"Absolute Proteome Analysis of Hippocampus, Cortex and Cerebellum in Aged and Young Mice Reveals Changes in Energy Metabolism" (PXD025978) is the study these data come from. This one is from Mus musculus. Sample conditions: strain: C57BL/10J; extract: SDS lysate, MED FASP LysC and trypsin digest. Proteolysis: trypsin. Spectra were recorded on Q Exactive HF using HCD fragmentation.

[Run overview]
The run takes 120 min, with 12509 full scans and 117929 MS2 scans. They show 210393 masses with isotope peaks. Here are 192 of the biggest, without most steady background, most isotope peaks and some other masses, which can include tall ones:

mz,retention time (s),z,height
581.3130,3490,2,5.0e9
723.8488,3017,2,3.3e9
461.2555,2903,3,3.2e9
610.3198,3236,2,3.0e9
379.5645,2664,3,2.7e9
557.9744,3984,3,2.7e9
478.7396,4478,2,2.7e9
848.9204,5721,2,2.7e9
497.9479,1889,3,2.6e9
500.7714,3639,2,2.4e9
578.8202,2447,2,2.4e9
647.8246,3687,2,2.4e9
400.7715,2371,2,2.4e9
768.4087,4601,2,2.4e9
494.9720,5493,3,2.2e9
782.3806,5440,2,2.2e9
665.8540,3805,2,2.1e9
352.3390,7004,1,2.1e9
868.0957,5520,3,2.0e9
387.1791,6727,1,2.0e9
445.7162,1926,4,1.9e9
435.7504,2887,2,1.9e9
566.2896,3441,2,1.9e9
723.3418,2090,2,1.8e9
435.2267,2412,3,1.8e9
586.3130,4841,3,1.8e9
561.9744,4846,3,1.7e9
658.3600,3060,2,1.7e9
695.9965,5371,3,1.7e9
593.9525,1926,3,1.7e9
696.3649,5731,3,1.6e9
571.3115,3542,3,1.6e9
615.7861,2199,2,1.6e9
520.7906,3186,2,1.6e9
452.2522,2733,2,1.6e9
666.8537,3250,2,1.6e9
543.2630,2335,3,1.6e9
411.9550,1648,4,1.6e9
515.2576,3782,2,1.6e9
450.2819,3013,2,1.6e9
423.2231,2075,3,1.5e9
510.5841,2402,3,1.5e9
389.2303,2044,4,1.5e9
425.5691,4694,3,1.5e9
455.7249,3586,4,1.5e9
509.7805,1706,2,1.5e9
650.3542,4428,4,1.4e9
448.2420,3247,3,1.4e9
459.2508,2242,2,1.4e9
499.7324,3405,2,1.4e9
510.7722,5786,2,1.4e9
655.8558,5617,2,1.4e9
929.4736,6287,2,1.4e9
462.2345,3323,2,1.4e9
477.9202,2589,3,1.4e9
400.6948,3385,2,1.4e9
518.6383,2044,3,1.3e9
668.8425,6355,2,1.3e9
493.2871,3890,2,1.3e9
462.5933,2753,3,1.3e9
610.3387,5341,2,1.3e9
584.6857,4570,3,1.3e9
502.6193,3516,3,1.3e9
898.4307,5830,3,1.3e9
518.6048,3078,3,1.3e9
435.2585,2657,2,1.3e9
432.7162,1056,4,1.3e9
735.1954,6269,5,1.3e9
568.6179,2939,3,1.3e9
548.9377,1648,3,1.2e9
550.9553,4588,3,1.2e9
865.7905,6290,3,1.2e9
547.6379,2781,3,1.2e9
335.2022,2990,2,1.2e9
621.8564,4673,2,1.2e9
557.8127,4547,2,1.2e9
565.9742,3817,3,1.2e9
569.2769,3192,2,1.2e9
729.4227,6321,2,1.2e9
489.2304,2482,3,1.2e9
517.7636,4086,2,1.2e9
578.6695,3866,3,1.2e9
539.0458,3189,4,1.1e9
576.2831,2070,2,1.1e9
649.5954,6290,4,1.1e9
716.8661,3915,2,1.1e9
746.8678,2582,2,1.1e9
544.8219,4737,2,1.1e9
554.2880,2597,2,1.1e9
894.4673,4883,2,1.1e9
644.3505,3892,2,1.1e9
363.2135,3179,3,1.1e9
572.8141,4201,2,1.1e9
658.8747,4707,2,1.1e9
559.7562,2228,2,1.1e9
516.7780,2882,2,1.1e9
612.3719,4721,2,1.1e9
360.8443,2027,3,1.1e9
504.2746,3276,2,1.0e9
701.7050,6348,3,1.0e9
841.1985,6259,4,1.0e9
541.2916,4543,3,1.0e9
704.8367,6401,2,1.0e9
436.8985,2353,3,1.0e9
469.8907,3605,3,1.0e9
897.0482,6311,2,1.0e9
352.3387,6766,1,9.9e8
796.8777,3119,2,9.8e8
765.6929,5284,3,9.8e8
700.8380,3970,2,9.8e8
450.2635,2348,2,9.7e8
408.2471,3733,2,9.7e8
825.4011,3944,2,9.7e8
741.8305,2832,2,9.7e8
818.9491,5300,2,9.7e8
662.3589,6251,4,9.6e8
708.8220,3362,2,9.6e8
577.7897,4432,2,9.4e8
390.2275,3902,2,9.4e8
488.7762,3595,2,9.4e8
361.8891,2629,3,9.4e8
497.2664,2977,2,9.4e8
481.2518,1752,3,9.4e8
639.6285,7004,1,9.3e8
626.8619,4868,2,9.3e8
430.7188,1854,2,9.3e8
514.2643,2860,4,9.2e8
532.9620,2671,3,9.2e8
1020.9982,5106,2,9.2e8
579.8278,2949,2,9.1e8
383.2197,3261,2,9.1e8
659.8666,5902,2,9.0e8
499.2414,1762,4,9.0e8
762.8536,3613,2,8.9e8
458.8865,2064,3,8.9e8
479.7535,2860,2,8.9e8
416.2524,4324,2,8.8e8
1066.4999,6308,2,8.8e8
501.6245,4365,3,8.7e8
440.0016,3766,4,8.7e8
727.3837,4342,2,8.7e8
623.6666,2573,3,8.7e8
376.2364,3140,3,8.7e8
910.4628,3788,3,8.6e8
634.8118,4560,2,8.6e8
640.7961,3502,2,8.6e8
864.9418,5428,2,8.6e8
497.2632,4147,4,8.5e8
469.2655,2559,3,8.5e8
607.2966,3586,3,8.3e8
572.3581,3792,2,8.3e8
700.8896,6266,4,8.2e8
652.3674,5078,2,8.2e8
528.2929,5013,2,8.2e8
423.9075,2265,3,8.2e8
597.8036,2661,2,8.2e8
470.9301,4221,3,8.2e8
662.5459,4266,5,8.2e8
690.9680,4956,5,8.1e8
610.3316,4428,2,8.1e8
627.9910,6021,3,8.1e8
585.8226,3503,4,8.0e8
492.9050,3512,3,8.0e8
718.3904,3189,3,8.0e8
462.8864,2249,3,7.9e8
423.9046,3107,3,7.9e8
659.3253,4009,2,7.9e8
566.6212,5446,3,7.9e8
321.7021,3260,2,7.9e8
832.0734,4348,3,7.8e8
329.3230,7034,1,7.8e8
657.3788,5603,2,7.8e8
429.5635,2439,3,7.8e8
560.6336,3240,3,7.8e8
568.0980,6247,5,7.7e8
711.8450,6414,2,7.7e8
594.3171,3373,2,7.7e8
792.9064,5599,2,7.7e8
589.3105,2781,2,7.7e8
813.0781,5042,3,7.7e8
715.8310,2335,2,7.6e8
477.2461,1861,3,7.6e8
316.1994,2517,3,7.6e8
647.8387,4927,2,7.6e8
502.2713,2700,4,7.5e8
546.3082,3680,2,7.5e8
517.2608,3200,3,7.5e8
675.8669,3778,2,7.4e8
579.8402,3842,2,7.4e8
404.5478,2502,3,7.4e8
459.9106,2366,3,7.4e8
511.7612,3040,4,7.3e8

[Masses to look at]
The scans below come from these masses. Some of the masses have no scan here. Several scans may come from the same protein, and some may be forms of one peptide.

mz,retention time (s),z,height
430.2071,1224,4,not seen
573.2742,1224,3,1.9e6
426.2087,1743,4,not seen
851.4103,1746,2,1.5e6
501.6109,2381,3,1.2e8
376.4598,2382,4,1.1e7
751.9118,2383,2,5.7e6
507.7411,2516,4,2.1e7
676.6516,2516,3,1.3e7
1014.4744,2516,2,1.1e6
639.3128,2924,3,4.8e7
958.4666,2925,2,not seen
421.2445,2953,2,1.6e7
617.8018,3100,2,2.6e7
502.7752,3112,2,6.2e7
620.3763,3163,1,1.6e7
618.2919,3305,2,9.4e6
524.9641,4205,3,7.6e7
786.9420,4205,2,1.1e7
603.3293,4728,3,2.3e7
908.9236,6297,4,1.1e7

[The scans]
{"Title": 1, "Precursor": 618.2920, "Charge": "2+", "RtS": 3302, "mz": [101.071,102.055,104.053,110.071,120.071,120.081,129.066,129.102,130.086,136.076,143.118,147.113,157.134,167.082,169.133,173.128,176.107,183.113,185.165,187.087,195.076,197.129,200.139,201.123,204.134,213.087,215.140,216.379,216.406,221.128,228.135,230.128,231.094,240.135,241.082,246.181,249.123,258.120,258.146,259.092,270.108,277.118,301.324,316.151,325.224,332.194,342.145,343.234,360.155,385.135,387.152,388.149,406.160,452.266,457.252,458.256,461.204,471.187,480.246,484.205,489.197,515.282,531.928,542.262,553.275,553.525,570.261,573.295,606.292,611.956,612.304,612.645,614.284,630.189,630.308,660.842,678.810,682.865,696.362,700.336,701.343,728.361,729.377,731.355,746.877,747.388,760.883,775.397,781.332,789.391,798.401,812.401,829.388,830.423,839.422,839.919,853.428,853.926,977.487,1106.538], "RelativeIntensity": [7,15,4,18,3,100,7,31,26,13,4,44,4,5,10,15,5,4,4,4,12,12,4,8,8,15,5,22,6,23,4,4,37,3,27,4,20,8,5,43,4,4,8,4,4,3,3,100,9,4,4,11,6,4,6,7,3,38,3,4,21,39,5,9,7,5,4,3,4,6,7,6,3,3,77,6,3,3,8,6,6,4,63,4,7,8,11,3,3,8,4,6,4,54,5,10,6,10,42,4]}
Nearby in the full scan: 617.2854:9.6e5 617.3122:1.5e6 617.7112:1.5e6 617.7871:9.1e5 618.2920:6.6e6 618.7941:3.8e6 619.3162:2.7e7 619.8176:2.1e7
Peak labels: 147.113 (y1), 246.181 (y2), 343.234 (y3), 458.256 (y4), 515.282 (y5), 258.146 (y5^2), 630.308 (y6), 729.377 (y7), 830.423 (y8), 977.487 (y9), 1106.538 (y10), 259.092 (b2), 406.160 (b3), 129.102 (y1-18), 130.086 (y1-17), 325.224 (y3-18), 612.304 (y6-18), 480.246 (y9-18^2), 241.082 (b2-18), 388.149 (b3-18), 489.197 (b4-18), 102.055 (a1), 231.094 (a2), 169.133 (int. PV-28), 173.128 (int. TV-28), 183.113 (int. TV-18), 197.129 (int. PV), 201.123 (int. TV), 213.087 (int. DP), 221.128 (int. FT-28), 249.123 (int. FT), 270.108 (int. GDP), 277.118 (int. EF), 316.151 (int. TVN[Deamidated]), 385.135 (int. N[Deamidated]GDP), 387.152 (int. VN[Deamidated]GD), 120.081 (F immonium)
Suggested sequence: EEFTVN[Deamidated]GDPVK (99%)
From: Glutamate receptor ionotropic, NMDA 1 (Grin1, P35438)

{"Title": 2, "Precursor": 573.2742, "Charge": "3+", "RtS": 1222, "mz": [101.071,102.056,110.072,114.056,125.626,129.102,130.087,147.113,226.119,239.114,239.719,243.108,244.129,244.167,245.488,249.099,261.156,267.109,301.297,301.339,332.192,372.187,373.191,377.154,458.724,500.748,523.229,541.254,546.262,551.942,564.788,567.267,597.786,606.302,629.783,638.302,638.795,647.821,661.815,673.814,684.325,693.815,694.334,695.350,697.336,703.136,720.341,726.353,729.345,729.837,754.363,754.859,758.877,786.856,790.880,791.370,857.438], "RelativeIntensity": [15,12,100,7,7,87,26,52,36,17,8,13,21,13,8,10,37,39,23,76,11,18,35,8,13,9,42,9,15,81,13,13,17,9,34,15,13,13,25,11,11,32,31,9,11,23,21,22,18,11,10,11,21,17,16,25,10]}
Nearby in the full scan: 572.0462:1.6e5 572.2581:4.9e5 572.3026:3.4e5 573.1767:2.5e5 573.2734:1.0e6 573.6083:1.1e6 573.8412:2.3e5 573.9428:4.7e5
Peak labels: 147.113 (y1), 261.156 (y2), 332.192 (y3), 726.353 (y12^2), 790.880 (y13^2), 267.109 (b2), 523.229 (b8^2), 629.783 (b10^2), 693.815 (b11^2), 129.102 (y1-18), 130.087 (y1-17), 244.129 (y2-17), 758.877 (y13-64^2), 249.099 (b2-18), 377.154 (b3-18), 239.114 (a2), 551.942 (p-64^3), 567.267 (p-18^3), 101.071 (Q immonium), 102.056 (E immonium), 110.072 (H immonium)
Suggested sequence: HEQM[Oxidation]FREAVNQANK (99%)
From: Glutamate receptor ionotropic, NMDA 1 (Grin1, P35438)

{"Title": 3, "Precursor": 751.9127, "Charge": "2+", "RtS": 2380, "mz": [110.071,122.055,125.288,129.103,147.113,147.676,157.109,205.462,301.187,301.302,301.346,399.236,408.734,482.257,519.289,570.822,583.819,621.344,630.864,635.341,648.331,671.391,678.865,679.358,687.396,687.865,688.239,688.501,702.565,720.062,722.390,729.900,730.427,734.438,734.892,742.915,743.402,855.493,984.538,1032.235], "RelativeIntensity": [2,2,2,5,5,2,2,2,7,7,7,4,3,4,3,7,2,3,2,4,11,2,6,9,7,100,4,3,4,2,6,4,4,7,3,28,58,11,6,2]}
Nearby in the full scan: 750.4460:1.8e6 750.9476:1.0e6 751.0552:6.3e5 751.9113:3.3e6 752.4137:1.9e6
Peak labels: 147.113 (y1), 519.289 (y4), 648.331 (y5), 399.236 (b3), 855.493 (b7), 984.538 (b8), 570.822 (b9^2), 635.341 (b10^2), 678.865 (b11^2), 129.103 (y1-18), 742.915 (p-18^2), 743.402 (p-17^2)
Suggested sequence: RLETLLEERESK (99%)
From: Glutamate receptor ionotropic, NMDA 1 (Grin1, P35438)

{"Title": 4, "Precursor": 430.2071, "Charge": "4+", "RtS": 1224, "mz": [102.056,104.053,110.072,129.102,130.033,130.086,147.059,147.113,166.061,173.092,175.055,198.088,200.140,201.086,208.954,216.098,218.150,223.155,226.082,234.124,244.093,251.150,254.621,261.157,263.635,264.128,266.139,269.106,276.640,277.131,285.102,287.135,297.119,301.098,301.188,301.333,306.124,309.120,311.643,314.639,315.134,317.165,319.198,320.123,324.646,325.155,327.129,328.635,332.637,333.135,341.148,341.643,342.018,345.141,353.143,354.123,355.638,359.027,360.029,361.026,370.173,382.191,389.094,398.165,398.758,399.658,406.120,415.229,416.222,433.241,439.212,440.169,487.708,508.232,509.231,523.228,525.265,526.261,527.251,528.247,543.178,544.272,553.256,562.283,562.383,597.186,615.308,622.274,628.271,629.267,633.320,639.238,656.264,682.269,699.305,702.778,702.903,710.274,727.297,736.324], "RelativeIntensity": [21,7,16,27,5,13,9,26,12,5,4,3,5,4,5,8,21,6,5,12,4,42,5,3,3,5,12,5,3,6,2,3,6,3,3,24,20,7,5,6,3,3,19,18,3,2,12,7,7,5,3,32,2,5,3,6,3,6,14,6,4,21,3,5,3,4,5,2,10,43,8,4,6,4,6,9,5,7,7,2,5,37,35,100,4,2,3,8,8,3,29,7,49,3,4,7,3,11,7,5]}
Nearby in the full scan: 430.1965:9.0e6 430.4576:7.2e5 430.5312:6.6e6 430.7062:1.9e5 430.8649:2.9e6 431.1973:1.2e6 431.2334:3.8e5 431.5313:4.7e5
The same neutral mass as scan 2, in a different charge state and at about the same time. Shared peaks include scan 2's b8^2, y1 and y2.
Peak labels: 147.113 (y1), 261.157 (y2), 198.088 (b3^2), 345.141 (b5^2), 487.708 (b7^2), 523.228 (b8^2), 129.102 (y1-18), 130.086 (y1-17), 102.056 (E immonium), 104.053 (M immonium), 110.072 (H immonium)
Suggested sequence: HEQM[Oxidation]FREAVNQANK (90%)
From: Glutamate receptor ionotropic, NMDA 1 (Grin1, P35438)
Further peaks fit a co-eluting peptide: IHMGNCAENTAK (3+), giving 218.150 (y2), 251.150 (b2), 319.198 (y3), 382.191 (b3), 433.241 (y4), 439.212 (b4), 553.256 (b5), 562.283 (y5), 633.320 (y6), 656.264 (b6), 727.297 (b7)

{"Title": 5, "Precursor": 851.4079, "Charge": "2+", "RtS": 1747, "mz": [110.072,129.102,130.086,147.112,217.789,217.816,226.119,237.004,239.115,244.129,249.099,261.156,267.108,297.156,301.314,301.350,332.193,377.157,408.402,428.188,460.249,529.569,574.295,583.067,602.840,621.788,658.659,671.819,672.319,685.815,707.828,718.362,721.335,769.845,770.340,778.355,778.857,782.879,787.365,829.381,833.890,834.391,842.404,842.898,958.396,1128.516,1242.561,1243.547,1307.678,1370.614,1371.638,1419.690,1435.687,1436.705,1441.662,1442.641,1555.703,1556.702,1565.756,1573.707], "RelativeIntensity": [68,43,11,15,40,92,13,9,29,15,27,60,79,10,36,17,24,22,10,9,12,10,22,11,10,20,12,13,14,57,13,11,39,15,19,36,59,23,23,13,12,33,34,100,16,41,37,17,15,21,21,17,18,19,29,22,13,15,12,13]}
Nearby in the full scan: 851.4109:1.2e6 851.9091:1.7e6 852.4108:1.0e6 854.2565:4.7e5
Relative to scan 2, the neutral mass is about 16.00 Da lighter. Recurring here: scan 2's b2, y1, y2 and y3. Shifted by that mass, divided by the ion's charge: that scan's b10^2 to 621.788, b11^2 to 685.815, y12^2 to 718.362, y13^2 to 782.879.
Peak labels: 147.112 (y1), 261.156 (y2), 332.193 (y3), 460.249 (y4), 574.295 (y5), 718.362 (y12^2), 782.879 (y13^2), 267.108 (b2), 829.381 (b6), 1128.516 (b9), 1242.561 (b10), 621.788 (b10^2), 1370.614 (b11), 685.815 (b11^2), 1441.662 (b12), 721.335 (b12^2), 1555.703 (b13), 778.355 (b13^2), 129.102 (y1-18), 130.086 (y1-17), 244.129 (y2-17), 249.099 (b2-18), 377.157 (b3-18), 769.845 (b13-17^2), 239.115 (a2), 842.404 (p-18^2), 842.898 (p-17^2), 428.188 (int. NQAN), 110.072 (H immonium), 770.340 (b13-17^2+i), 778.857 (b13^2+i), 1556.702 (b13+i)
Suggested sequence: HEQMFREAVNQANK (99%)
From: Glutamate receptor ionotropic, NMDA 1 (Grin1, P35438)

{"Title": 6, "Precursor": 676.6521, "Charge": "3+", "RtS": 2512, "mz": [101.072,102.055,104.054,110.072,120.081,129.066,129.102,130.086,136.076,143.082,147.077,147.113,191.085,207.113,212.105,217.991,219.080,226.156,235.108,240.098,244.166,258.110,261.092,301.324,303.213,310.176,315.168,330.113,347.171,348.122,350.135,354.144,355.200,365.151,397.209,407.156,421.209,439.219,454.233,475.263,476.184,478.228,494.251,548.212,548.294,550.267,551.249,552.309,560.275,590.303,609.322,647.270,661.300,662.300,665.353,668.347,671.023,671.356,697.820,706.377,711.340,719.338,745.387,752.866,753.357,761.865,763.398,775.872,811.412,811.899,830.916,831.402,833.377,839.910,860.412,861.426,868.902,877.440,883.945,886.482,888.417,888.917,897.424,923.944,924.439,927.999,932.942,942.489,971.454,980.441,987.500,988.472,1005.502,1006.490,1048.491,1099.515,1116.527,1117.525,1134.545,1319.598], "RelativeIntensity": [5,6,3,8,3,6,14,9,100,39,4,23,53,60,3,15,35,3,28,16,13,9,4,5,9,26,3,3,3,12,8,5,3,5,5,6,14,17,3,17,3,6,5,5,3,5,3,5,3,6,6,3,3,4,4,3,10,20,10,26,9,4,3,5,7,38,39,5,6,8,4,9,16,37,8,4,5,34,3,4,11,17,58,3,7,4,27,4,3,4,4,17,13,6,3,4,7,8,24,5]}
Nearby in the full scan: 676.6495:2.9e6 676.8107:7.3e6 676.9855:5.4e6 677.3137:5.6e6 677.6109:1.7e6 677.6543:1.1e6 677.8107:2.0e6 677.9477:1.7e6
Peak labels: 147.113 (y1), 303.213 (y2), 475.263 (y4), 719.338 (y6), 833.377 (y7), 980.441 (y8), 711.340 (y12^2), 761.865 (y13^2), 839.910 (y15^2), 560.275 (y15^3), 897.424 (y16^2), 932.942 (y17^2), 235.108 (b2), 350.135 (b3), 407.156 (b4), 129.102 (y1-18), 130.086 (y1-17), 752.866 (y13-18^2), 753.357 (y13-17^2), 831.402 (y15-17^2), 888.417 (y16-18^2), 888.917 (y16-17^2), 923.944 (y17-18^2), 207.113 (a2), 315.168 (int. GVTG), 102.055 (E immonium), 120.081 (F immonium), 136.076 (Y immonium)
Suggested sequence: YADGVTGRVEFNEDGDRK (99%)
From: Glutamate receptor ionotropic, NMDA 1 (Grin1, P35438)
Further peaks fit a co-eluting peptide: SMEQNGPGLEYK (2+), giving 219.080 (b2), 310.176 (y2), 348.122 (b3), 439.219 (y3), 476.184 (b4), 609.322 (y5), 706.377 (y6), 763.398 (y7), 877.440 (y8), 1005.502 (y9), 1134.545 (y10)

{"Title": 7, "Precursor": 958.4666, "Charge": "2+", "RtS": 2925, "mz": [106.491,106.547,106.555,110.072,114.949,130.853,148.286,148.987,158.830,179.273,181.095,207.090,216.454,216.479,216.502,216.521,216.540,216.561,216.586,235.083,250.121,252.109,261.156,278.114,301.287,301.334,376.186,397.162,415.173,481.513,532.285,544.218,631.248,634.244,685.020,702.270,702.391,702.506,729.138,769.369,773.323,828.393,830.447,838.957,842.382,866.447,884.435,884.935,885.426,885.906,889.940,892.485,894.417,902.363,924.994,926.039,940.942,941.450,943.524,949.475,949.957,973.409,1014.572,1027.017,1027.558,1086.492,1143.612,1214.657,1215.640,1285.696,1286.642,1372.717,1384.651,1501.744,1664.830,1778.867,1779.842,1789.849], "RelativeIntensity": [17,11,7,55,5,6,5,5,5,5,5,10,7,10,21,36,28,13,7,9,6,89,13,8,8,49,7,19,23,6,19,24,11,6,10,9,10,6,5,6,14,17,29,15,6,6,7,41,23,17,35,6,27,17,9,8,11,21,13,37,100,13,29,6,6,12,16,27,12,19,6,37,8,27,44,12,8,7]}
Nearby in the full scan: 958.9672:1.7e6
Peak labels: 261.156 (y2), 376.186 (y3), 532.285 (y4), 702.391 (y6), 830.447 (y7), 943.524 (y8), 1014.572 (y9), 1143.612 (y10), 1214.657 (y11), 1285.696 (y12), 1372.717 (y13), 1501.744 (y14), 1664.830 (y15), 1778.867 (y16), 889.940 (y16^2), 252.109 (b2), 415.173 (b3), 544.218 (b4), 631.248 (b5), 773.323 (b7), 902.363 (b8), 973.409 (b9), 1086.492 (b10), 1384.651 (b13), 828.393 (b15^2), 885.426 (b16^2), 235.083 (b2-17), 397.162 (b3-18), 949.475 (p-18^2), 949.957 (p-17^2), 250.121 (int. NY-28), 278.114 (int. NY), 110.072 (H immonium)
Suggested sequence: HNYESAAEAIQAVRDNK (99%)
From: Glutamate receptor ionotropic, NMDA 1 (Grin1, P35438)

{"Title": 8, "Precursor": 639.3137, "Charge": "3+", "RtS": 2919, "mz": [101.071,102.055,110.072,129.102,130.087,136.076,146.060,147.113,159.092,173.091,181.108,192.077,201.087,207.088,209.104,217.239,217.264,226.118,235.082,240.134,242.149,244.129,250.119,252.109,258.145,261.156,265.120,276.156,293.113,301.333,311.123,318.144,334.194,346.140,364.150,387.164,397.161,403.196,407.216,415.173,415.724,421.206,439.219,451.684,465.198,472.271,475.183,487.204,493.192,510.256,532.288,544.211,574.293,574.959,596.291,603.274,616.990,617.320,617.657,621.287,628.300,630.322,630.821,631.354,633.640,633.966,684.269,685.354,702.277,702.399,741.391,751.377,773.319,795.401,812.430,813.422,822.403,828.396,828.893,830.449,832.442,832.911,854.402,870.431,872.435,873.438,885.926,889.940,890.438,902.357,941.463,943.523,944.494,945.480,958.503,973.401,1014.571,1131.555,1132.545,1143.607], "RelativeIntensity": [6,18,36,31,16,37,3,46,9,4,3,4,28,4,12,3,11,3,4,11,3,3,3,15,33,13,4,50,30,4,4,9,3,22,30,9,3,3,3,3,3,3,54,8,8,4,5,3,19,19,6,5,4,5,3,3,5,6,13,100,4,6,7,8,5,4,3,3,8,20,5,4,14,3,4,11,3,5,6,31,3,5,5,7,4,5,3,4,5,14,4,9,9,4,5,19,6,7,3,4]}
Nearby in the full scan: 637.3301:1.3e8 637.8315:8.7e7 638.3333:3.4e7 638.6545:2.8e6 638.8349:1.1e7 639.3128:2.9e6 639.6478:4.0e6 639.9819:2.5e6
Same neutral mass as scan 7, at another charge and at about the same time. Recurring here: that scan's y2, y4, y6, y7, y8, y9, y10 and y16^2.
Peak labels: 147.113 (y1), 261.156 (y2), 532.288 (y4), 631.354 (y5), 702.399 (y6), 830.449 (y7), 415.724 (y7^2), 943.523 (y8), 472.271 (y8^2), 1014.571 (y9), 1143.607 (y10), 751.377 (y14^2), 832.911 (y15^2), 889.940 (y16^2), 252.109 (b2), 415.173 (b3), 544.211 (b4), 702.277 (b6), 773.319 (b7), 387.164 (b7^2), 902.357 (b8), 451.684 (b8^2), 973.401 (b9), 487.204 (b9^2), 828.396 (b15^2), 129.102 (y1-18), 130.087 (y1-17), 244.129 (y2-17), 685.354 (y6-17), 812.430 (y7-18), 813.422 (y7-17), 407.216 (y7-17^2), 235.082 (b2-17), 397.161 (b3-18), 684.269 (b6-18), 633.640 (p-17^3), 101.071 (Q immonium), 102.055 (E immonium), 110.072 (H immonium), 136.076 (Y immonium), 828.893 (b15^2+i), 890.438 (y16^2+i)
Suggested sequence: HNYESAAEAIQAVRDNK (99%)
From: Glutamate receptor ionotropic, NMDA 1 (Grin1, P35438)

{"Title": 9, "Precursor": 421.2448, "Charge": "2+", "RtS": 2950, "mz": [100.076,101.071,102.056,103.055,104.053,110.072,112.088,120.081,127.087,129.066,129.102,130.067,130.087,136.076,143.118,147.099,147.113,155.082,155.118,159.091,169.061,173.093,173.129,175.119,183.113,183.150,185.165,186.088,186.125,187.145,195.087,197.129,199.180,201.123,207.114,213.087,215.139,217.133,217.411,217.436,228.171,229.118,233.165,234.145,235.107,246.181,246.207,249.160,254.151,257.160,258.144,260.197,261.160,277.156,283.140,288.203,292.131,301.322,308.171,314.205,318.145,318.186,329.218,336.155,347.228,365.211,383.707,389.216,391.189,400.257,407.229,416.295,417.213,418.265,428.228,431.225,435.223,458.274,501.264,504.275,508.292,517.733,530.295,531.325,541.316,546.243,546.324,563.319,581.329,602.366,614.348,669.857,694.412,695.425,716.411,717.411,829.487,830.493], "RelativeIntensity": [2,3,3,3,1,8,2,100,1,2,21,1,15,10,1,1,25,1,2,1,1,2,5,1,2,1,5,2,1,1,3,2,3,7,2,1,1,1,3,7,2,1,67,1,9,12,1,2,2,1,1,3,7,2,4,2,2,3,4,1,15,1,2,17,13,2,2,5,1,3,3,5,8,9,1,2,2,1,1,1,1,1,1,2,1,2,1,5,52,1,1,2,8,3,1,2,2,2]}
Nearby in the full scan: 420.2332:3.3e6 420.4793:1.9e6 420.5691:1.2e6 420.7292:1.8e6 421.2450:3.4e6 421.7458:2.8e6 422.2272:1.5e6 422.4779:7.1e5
Peak labels: 147.113 (y1), 246.181 (y2), 347.228 (y3), 418.265 (y4), 581.329 (y5), 694.412 (y6), 261.160 (b2), 129.102 (y1-18), 130.087 (y1-17), 228.171 (y2-18), 329.218 (y3-18), 400.257 (y4-18), 201.123 (y4-17^2), 563.319 (y5-18), 233.165 (a2), 155.082 (int. AT-18), 173.093 (int. AT), 207.114 (int. YA-28), 235.107 (int. YA), 249.160 (int. IY-28), 277.156 (int. IY), 318.145 (int. YAT-18), 336.155 (int. YAT), 435.223 (int. YATV), 120.081 (F immonium), 136.076 (Y immonium)
Suggested sequence: FIYATVK (99%)
From: Glutamate receptor ionotropic, NMDA 1 (Grin1, P35438)

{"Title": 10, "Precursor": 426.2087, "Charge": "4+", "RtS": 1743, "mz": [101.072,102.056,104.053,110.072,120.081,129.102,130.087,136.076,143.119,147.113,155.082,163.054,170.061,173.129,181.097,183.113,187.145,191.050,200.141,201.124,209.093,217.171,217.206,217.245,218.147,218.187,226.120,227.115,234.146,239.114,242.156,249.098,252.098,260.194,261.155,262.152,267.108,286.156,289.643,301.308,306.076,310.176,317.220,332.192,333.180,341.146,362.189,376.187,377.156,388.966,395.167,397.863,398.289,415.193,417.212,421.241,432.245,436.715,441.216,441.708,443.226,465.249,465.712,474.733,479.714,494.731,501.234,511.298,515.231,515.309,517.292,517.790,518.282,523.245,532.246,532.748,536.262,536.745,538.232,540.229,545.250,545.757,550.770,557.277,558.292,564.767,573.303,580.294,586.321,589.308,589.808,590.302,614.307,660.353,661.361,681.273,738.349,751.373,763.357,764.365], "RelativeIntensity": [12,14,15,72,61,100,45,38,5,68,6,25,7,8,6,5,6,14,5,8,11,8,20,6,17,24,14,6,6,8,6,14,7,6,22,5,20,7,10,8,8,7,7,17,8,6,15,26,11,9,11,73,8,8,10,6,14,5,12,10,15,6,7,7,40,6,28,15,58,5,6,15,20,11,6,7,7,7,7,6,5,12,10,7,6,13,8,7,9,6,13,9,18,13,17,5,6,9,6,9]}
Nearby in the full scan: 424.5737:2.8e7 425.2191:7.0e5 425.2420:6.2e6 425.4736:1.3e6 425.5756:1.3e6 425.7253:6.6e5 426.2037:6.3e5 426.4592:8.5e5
The same neutral mass as scan 5, in a different charge state and at about the same time. Recurring here: that scan's b2, y1, y2 and y3.
Peak labels: 147.113 (y1), 261.155 (y2), 332.192 (y3), 267.108 (b2), 395.167 (b3), 415.193 (b6^2), 479.714 (b7^2), 515.231 (b8^2), 564.767 (b9^2), 129.102 (y1-18), 130.087 (y1-17), 443.226 (y4-17), 580.294 (y10-17^2), 249.098 (b2-18), 377.156 (b3-18), 239.114 (a2), 101.072 (Q immonium), 102.056 (E immonium), 104.053 (M immonium), 110.072 (H immonium), 120.081 (F immonium)
Suggested sequence: HEQMFREAVNQANK (99%)
From: Glutamate receptor ionotropic, NMDA 1 (Grin1, P35438)

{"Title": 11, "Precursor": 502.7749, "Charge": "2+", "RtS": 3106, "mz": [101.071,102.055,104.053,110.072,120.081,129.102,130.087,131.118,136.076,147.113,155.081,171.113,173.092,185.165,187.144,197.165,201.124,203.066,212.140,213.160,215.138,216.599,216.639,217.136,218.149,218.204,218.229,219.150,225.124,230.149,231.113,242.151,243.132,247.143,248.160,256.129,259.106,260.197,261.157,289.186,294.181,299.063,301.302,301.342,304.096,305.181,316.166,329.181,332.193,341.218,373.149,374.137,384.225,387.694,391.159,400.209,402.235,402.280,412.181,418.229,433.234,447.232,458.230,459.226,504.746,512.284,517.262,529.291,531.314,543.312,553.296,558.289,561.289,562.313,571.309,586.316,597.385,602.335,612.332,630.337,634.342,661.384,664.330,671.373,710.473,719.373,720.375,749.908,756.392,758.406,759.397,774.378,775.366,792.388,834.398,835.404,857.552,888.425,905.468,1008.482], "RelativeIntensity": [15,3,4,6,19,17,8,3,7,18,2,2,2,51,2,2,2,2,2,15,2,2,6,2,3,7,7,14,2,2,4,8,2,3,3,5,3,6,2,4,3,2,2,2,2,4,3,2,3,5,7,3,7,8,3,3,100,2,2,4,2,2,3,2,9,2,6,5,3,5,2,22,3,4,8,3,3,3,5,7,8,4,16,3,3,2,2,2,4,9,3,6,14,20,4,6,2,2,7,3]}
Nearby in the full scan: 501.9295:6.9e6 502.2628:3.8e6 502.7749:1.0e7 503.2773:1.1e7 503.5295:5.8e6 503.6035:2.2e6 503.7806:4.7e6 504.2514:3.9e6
Peak labels: 147.113 (y1), 248.160 (y2), 305.181 (y3), 402.235 (y4), 517.262 (y5), 664.330 (y6), 792.388 (y7), 905.468 (y8), 213.160 (b2), 341.218 (b3), 129.102 (y1-18), 130.087 (y1-17), 230.149 (y2-18), 384.225 (y4-18), 774.378 (y7-18), 775.366 (y7-17), 387.694 (y7-18^2), 185.165 (a2), 155.081 (int. PG), 242.151 (int. LQ), 256.129 (int. PGT), 391.159 (int. QFD), 101.071 (Q immonium), 120.081 (F immonium)
Suggested sequence: VLQFDPGTK (99%)
From: Glutamate receptor ionotropic, NMDA 1 (Grin1, P35438)

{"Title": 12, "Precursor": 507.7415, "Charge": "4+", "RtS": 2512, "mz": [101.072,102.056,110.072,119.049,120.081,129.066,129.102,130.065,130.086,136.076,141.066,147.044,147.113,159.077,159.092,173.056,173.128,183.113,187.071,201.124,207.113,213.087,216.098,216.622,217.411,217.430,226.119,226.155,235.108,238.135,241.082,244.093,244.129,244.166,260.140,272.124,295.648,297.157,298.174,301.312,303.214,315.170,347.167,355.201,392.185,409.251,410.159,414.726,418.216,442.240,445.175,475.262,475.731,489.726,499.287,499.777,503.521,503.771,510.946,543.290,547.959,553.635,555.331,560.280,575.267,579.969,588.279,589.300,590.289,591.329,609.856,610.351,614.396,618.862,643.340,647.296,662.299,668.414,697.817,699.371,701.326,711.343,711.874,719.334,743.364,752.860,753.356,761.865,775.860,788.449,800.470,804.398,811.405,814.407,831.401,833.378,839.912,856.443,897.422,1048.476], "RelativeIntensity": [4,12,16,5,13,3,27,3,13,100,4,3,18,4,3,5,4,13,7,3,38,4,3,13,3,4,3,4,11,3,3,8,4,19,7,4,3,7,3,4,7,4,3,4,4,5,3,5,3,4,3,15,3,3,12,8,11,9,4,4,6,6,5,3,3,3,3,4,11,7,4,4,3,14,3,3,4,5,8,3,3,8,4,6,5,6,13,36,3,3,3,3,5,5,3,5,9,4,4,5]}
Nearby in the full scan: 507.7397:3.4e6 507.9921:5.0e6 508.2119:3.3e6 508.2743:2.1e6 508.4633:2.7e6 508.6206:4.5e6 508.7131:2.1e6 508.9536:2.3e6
Same neutral mass as scan 6, in a different charge state and at about the same time. Shared peaks include that scan's y4, y6, y7, y12^2, y13^2, y15^2, y15^3 and y16^2.
Peak labels: 147.113 (y1), 303.214 (y2), 475.262 (y4), 238.135 (y4^2), 159.092 (y4^3), 590.289 (y5), 295.648 (y5^2), 719.334 (y6), 833.378 (y7), 711.343 (y12^2), 761.865 (y13^2), 811.405 (y14^2), 839.912 (y15^2), 560.280 (y15^3), 897.422 (y16^2), 235.108 (b2), 129.102 (y1-18), 130.086 (y1-17), 701.326 (y6-18), 752.860 (y13-18^2), 753.356 (y13-17^2), 831.401 (y15-17^2), 207.113 (a2), 141.066 (int. TG-18), 159.077 (int. TG), 173.056 (int. DG), 173.128 (int. VT-28), 183.113 (int. VT-18), 187.071 (int. AD), 201.124 (int. VT), 216.098 (int. NE-28), 244.093 (int. NE), 272.124 (int. DGV), 102.056 (E immonium), 120.081 (F immonium), 136.076 (Y immonium)
Suggested sequence: YADGVTGRVEFNEDGDRK (99%)
From: Glutamate receptor ionotropic, NMDA 1 (Grin1, P35438)
Further peaks fit a co-eluting peptide: TWQRNGLILHTGK (3+), giving 442.240 (y4), 668.414 (y6), 743.364 (b6), 856.443 (b7)

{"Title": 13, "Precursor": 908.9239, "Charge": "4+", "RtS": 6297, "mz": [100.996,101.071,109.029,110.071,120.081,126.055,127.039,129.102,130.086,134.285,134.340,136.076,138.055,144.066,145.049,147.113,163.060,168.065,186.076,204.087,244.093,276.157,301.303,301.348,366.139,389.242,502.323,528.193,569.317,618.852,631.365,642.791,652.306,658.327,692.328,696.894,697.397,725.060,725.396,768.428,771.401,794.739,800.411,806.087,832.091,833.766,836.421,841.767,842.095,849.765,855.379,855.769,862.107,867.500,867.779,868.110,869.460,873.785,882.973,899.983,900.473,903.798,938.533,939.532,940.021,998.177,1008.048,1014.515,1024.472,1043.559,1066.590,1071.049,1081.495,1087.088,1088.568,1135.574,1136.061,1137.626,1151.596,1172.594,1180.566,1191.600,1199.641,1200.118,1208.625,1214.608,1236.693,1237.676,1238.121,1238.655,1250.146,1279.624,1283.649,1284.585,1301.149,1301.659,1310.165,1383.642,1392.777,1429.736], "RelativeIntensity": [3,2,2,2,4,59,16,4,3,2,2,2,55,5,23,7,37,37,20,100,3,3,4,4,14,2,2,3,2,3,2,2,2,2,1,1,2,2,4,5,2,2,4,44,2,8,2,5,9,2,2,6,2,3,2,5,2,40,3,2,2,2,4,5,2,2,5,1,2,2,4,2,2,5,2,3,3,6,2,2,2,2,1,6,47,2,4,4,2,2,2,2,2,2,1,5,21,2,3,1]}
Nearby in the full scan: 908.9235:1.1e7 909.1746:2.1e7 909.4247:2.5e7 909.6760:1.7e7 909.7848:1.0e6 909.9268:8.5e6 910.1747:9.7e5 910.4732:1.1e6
Peak labels: 147.113 (y1), 276.157 (y2), 389.242 (y3), 502.323 (y4), 631.365 (y5), 768.428 (y6), 867.500 (y7), 938.533 (y8), 1066.590 (y9), 1137.626 (y10), 569.317 (y10^2), 1236.693 (y11), 618.852 (y11^2), 1392.777 (y13), 696.894 (y13^2), 882.973 (y17^2), 939.532 (y18^2), 1008.048 (y19^2), 1043.559 (y20^2), 1087.088 (y21^2), 725.060 (y21^3), 1151.596 (y22^2), 244.093 (b2), 652.306 (b6), 1024.472 (b10), 1081.495 (b11), 1180.566 (b12), 1279.624 (b13), 1014.515 (b20^2), 1071.049 (b21^2), 1135.574 (b22^2), 129.102 (y1-18), 130.086 (y1-17), 138.055 (HexNAc fragment), 144.066 (HexNAc fragment), 168.065 (HexNAc-2H2O), 186.076 (HexNAc-H2O), 204.087 (HexNAc), 366.139 (HexHexNAc), 528.193 (Hex2HexNAc), 806.087 (Y0^3), 873.785 (Y1^3), 1208.625 (Y0^2), 1310.165 (Y1^2), 101.071 (Q immonium), 110.071 (H immonium), 697.397 (y13^2+i), 725.396 (y21^3+i)
Suggested sequence: N[Glycan:HexNAc2Hex5]ESAHISDAVGVVAQAVHELLEK (90%)
From: Glutamate receptor ionotropic, NMDA 1 (Grin1, P35438)

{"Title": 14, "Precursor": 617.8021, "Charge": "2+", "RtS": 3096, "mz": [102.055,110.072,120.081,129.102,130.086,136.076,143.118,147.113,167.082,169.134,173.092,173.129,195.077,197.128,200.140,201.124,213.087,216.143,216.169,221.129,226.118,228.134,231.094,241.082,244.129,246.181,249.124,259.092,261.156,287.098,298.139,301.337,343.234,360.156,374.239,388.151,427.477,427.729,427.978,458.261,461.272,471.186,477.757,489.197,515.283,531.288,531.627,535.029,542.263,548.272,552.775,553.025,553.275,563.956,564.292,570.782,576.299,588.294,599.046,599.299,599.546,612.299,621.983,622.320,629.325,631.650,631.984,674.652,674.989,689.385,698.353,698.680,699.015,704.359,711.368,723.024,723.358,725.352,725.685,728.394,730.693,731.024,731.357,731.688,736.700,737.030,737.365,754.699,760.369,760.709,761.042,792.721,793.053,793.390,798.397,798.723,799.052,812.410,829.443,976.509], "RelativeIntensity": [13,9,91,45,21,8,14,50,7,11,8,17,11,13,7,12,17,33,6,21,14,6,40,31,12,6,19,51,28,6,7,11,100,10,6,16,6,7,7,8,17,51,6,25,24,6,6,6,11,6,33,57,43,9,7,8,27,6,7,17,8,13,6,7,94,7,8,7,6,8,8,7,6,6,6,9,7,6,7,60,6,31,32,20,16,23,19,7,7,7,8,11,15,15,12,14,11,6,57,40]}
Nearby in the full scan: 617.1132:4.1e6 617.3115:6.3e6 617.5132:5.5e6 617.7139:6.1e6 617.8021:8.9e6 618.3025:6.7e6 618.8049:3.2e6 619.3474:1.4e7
Compared with scan 1, the neutral mass is about 0.98 Da lighter. Shared peaks include scan 1's b2, y1, y2, y3, y4 and y5. Moved by the same mass: that scan's y6 to 629.325, y7 to 728.394, y8 to 829.443, y9 to 976.509.
Peak labels: 147.113 (y1), 246.181 (y2), 343.234 (y3), 458.261 (y4), 515.283 (y5), 629.325 (y6), 728.394 (y7), 829.443 (y8), 976.509 (y9), 553.275 (y10^2), 259.092 (b2), 129.102 (y1-18), 130.086 (y1-17), 612.299 (y6-17), 711.368 (y7-17), 812.410 (y8-17), 241.082 (b2-18), 388.151 (b3-18), 489.197 (b4-18), 102.055 (a1), 231.094 (a2), 169.134 (int. PV-28), 173.129 (int. TV-28), 197.128 (int. PV), 201.124 (int. TV), 213.087 (int. DP), 221.129 (int. FT-28), 249.124 (int. FT), 287.098 (int. NGD), 120.081 (F immonium)
Suggested sequence: EEFTVNGDPVK (99%)
From: Glutamate receptor ionotropic, NMDA 1 (Grin1, P35438)

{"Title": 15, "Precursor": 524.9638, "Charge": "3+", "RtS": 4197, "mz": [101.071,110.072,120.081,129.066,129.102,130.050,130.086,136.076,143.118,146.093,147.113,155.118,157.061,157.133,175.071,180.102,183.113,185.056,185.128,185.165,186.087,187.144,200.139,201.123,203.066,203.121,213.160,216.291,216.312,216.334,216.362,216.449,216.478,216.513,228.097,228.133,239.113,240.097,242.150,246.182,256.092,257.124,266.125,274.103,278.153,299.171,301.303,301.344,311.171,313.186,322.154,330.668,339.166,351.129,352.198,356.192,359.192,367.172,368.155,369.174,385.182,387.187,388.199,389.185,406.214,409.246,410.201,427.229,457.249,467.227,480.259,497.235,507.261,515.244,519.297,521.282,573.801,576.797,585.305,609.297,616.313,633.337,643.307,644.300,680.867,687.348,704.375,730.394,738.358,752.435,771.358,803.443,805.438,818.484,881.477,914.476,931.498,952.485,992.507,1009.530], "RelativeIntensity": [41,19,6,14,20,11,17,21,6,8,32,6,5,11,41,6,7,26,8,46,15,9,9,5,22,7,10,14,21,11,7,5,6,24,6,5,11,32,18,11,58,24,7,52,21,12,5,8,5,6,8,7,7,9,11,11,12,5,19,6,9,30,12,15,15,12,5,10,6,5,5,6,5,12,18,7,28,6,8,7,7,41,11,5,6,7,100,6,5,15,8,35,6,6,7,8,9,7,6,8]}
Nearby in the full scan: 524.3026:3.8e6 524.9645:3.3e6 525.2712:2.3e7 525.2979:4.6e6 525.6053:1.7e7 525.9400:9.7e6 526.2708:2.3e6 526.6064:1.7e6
Peak labels: 147.113 (y1), 246.182 (y2), 409.246 (y3), 752.435 (y6), 881.477 (y7), 1009.530 (y8), 573.801 (y9^2), 680.867 (y11^2), 730.394 (y12^2), 213.160 (b2), 129.102 (y1-18), 130.086 (y1-17), 992.507 (y8-17), 803.443 (b7-18), 185.165 (a2), 352.198 (int. TIH), 480.259 (int. TIHQ), 507.261 (int. PFVY), 101.071 (Q immonium), 110.072 (H immonium), 120.081 (F immonium), 136.076 (Y immonium)
Suggested sequence: IVTIHQEPFVYVK (99%)
From: Glutamate receptor ionotropic, NMDA 1 (Grin1, P35438)

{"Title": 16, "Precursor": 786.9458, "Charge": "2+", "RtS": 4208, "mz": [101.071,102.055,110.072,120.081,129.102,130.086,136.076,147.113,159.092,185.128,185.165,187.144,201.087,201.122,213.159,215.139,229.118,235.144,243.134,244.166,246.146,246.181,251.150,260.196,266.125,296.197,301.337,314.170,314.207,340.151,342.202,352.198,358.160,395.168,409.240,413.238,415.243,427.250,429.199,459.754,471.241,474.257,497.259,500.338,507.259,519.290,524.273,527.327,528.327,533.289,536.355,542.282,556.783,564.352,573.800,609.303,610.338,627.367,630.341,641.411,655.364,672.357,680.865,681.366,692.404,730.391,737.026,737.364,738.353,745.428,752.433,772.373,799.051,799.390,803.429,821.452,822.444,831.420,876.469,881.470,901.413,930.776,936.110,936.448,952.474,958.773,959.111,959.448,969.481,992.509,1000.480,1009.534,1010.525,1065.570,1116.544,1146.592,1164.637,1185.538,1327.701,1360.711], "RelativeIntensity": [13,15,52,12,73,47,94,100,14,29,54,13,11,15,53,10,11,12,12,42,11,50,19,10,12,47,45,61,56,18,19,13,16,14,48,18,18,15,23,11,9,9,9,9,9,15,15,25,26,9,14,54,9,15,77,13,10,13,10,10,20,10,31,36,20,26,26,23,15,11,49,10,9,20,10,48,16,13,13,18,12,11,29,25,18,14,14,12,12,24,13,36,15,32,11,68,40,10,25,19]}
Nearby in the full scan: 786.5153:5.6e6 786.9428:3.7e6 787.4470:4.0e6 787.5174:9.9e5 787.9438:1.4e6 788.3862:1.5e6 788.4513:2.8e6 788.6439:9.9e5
Same neutral mass as scan 15, in a different charge state and at about the same time. Shared peaks include scan 15's y1, y2, y3, y6, y7, y8, y9^2 and y11^2.
Peak labels: 147.113 (y1), 246.181 (y2), 409.240 (y3), 752.433 (y6), 881.470 (y7), 1009.534 (y8), 1146.592 (y9), 573.800 (y9^2), 630.341 (y10^2), 680.865 (y11^2), 213.159 (b2), 314.207 (b3), 564.352 (b5), 692.404 (b6), 821.452 (b7), 459.754 (b8^2), 1065.570 (b9), 533.289 (b9^2), 1164.637 (b10), 1327.701 (b11), 129.102 (y1-18), 130.086 (y1-17), 992.509 (y8-17), 672.357 (y11-17^2), 296.197 (b3-18), 185.165 (a2), 536.355 (a5), 187.144 (int. TI-28), 201.122 (int. VT), 215.139 (int. TI), 251.150 (int. IH), 266.125 (int. HQ), 352.198 (int. TIH), 395.168 (int. HQE), 507.259 (int. PFVY), 101.071 (Q immonium), 102.055 (E immonium), 110.072 (H immonium), 120.081 (F immonium), 136.076 (Y immonium), 681.366 (y11^2+i)
Suggested sequence: IVTIHQEPFVYVK (99%)
From: Glutamate receptor ionotropic, NMDA 1 (Grin1, P35438)

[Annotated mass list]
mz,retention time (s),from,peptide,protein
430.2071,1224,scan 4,HEQM[Oxidation]FREAVNQANK,Grin1
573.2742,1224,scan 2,HEQM[Oxidation]FREAVNQANK,Grin1
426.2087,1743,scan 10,HEQMFREAVNQANK,Grin1
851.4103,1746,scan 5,HEQMFREAVNQANK,Grin1
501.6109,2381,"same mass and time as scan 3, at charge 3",RLETLLEERESK,Grin1
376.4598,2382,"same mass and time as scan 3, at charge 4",RLETLLEERESK,Grin1
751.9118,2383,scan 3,RLETLLEERESK,Grin1
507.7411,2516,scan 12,YADGVTGRVEFNEDGDRK,Grin1
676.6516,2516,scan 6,YADGVTGRVEFNEDGDRK,Grin1
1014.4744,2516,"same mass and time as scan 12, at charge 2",YADGVTGRVEFNEDGDRK,Grin1
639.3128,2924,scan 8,HNYESAAEAIQAVRDNK,Grin1
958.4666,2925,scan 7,HNYESAAEAIQAVRDNK,Grin1
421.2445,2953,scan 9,FIYATVK,Grin1
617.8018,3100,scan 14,EEFTVNGDPVK,Grin1
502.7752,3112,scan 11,VLQFDPGTK,Grin1
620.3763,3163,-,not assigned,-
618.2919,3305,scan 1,EEFTVN[Deamidated]GDPVK,Grin1
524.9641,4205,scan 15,IVTIHQEPFVYVK,Grin1
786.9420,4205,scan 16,IVTIHQEPFVYVK,Grin1
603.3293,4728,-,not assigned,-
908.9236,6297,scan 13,N[Glycan:HexNAc2Hex5]ESAHISDAVGVVAQAVHELLEK,Grin1

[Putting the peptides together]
- Scans 1, 2, 3, 4, 5, 6, 7, 8, 9, 10, 11, 12, 13, 14, 15 and 16: 9 peptides of Glutamate receptor ionotropic, NMDA 1 (Grin1, P35438). These scans cover residues 38-51, 179-190, 194-202, 276-298, 330-347, 400-412, 422-432, 679-685 and 709-725 of its 938 residues.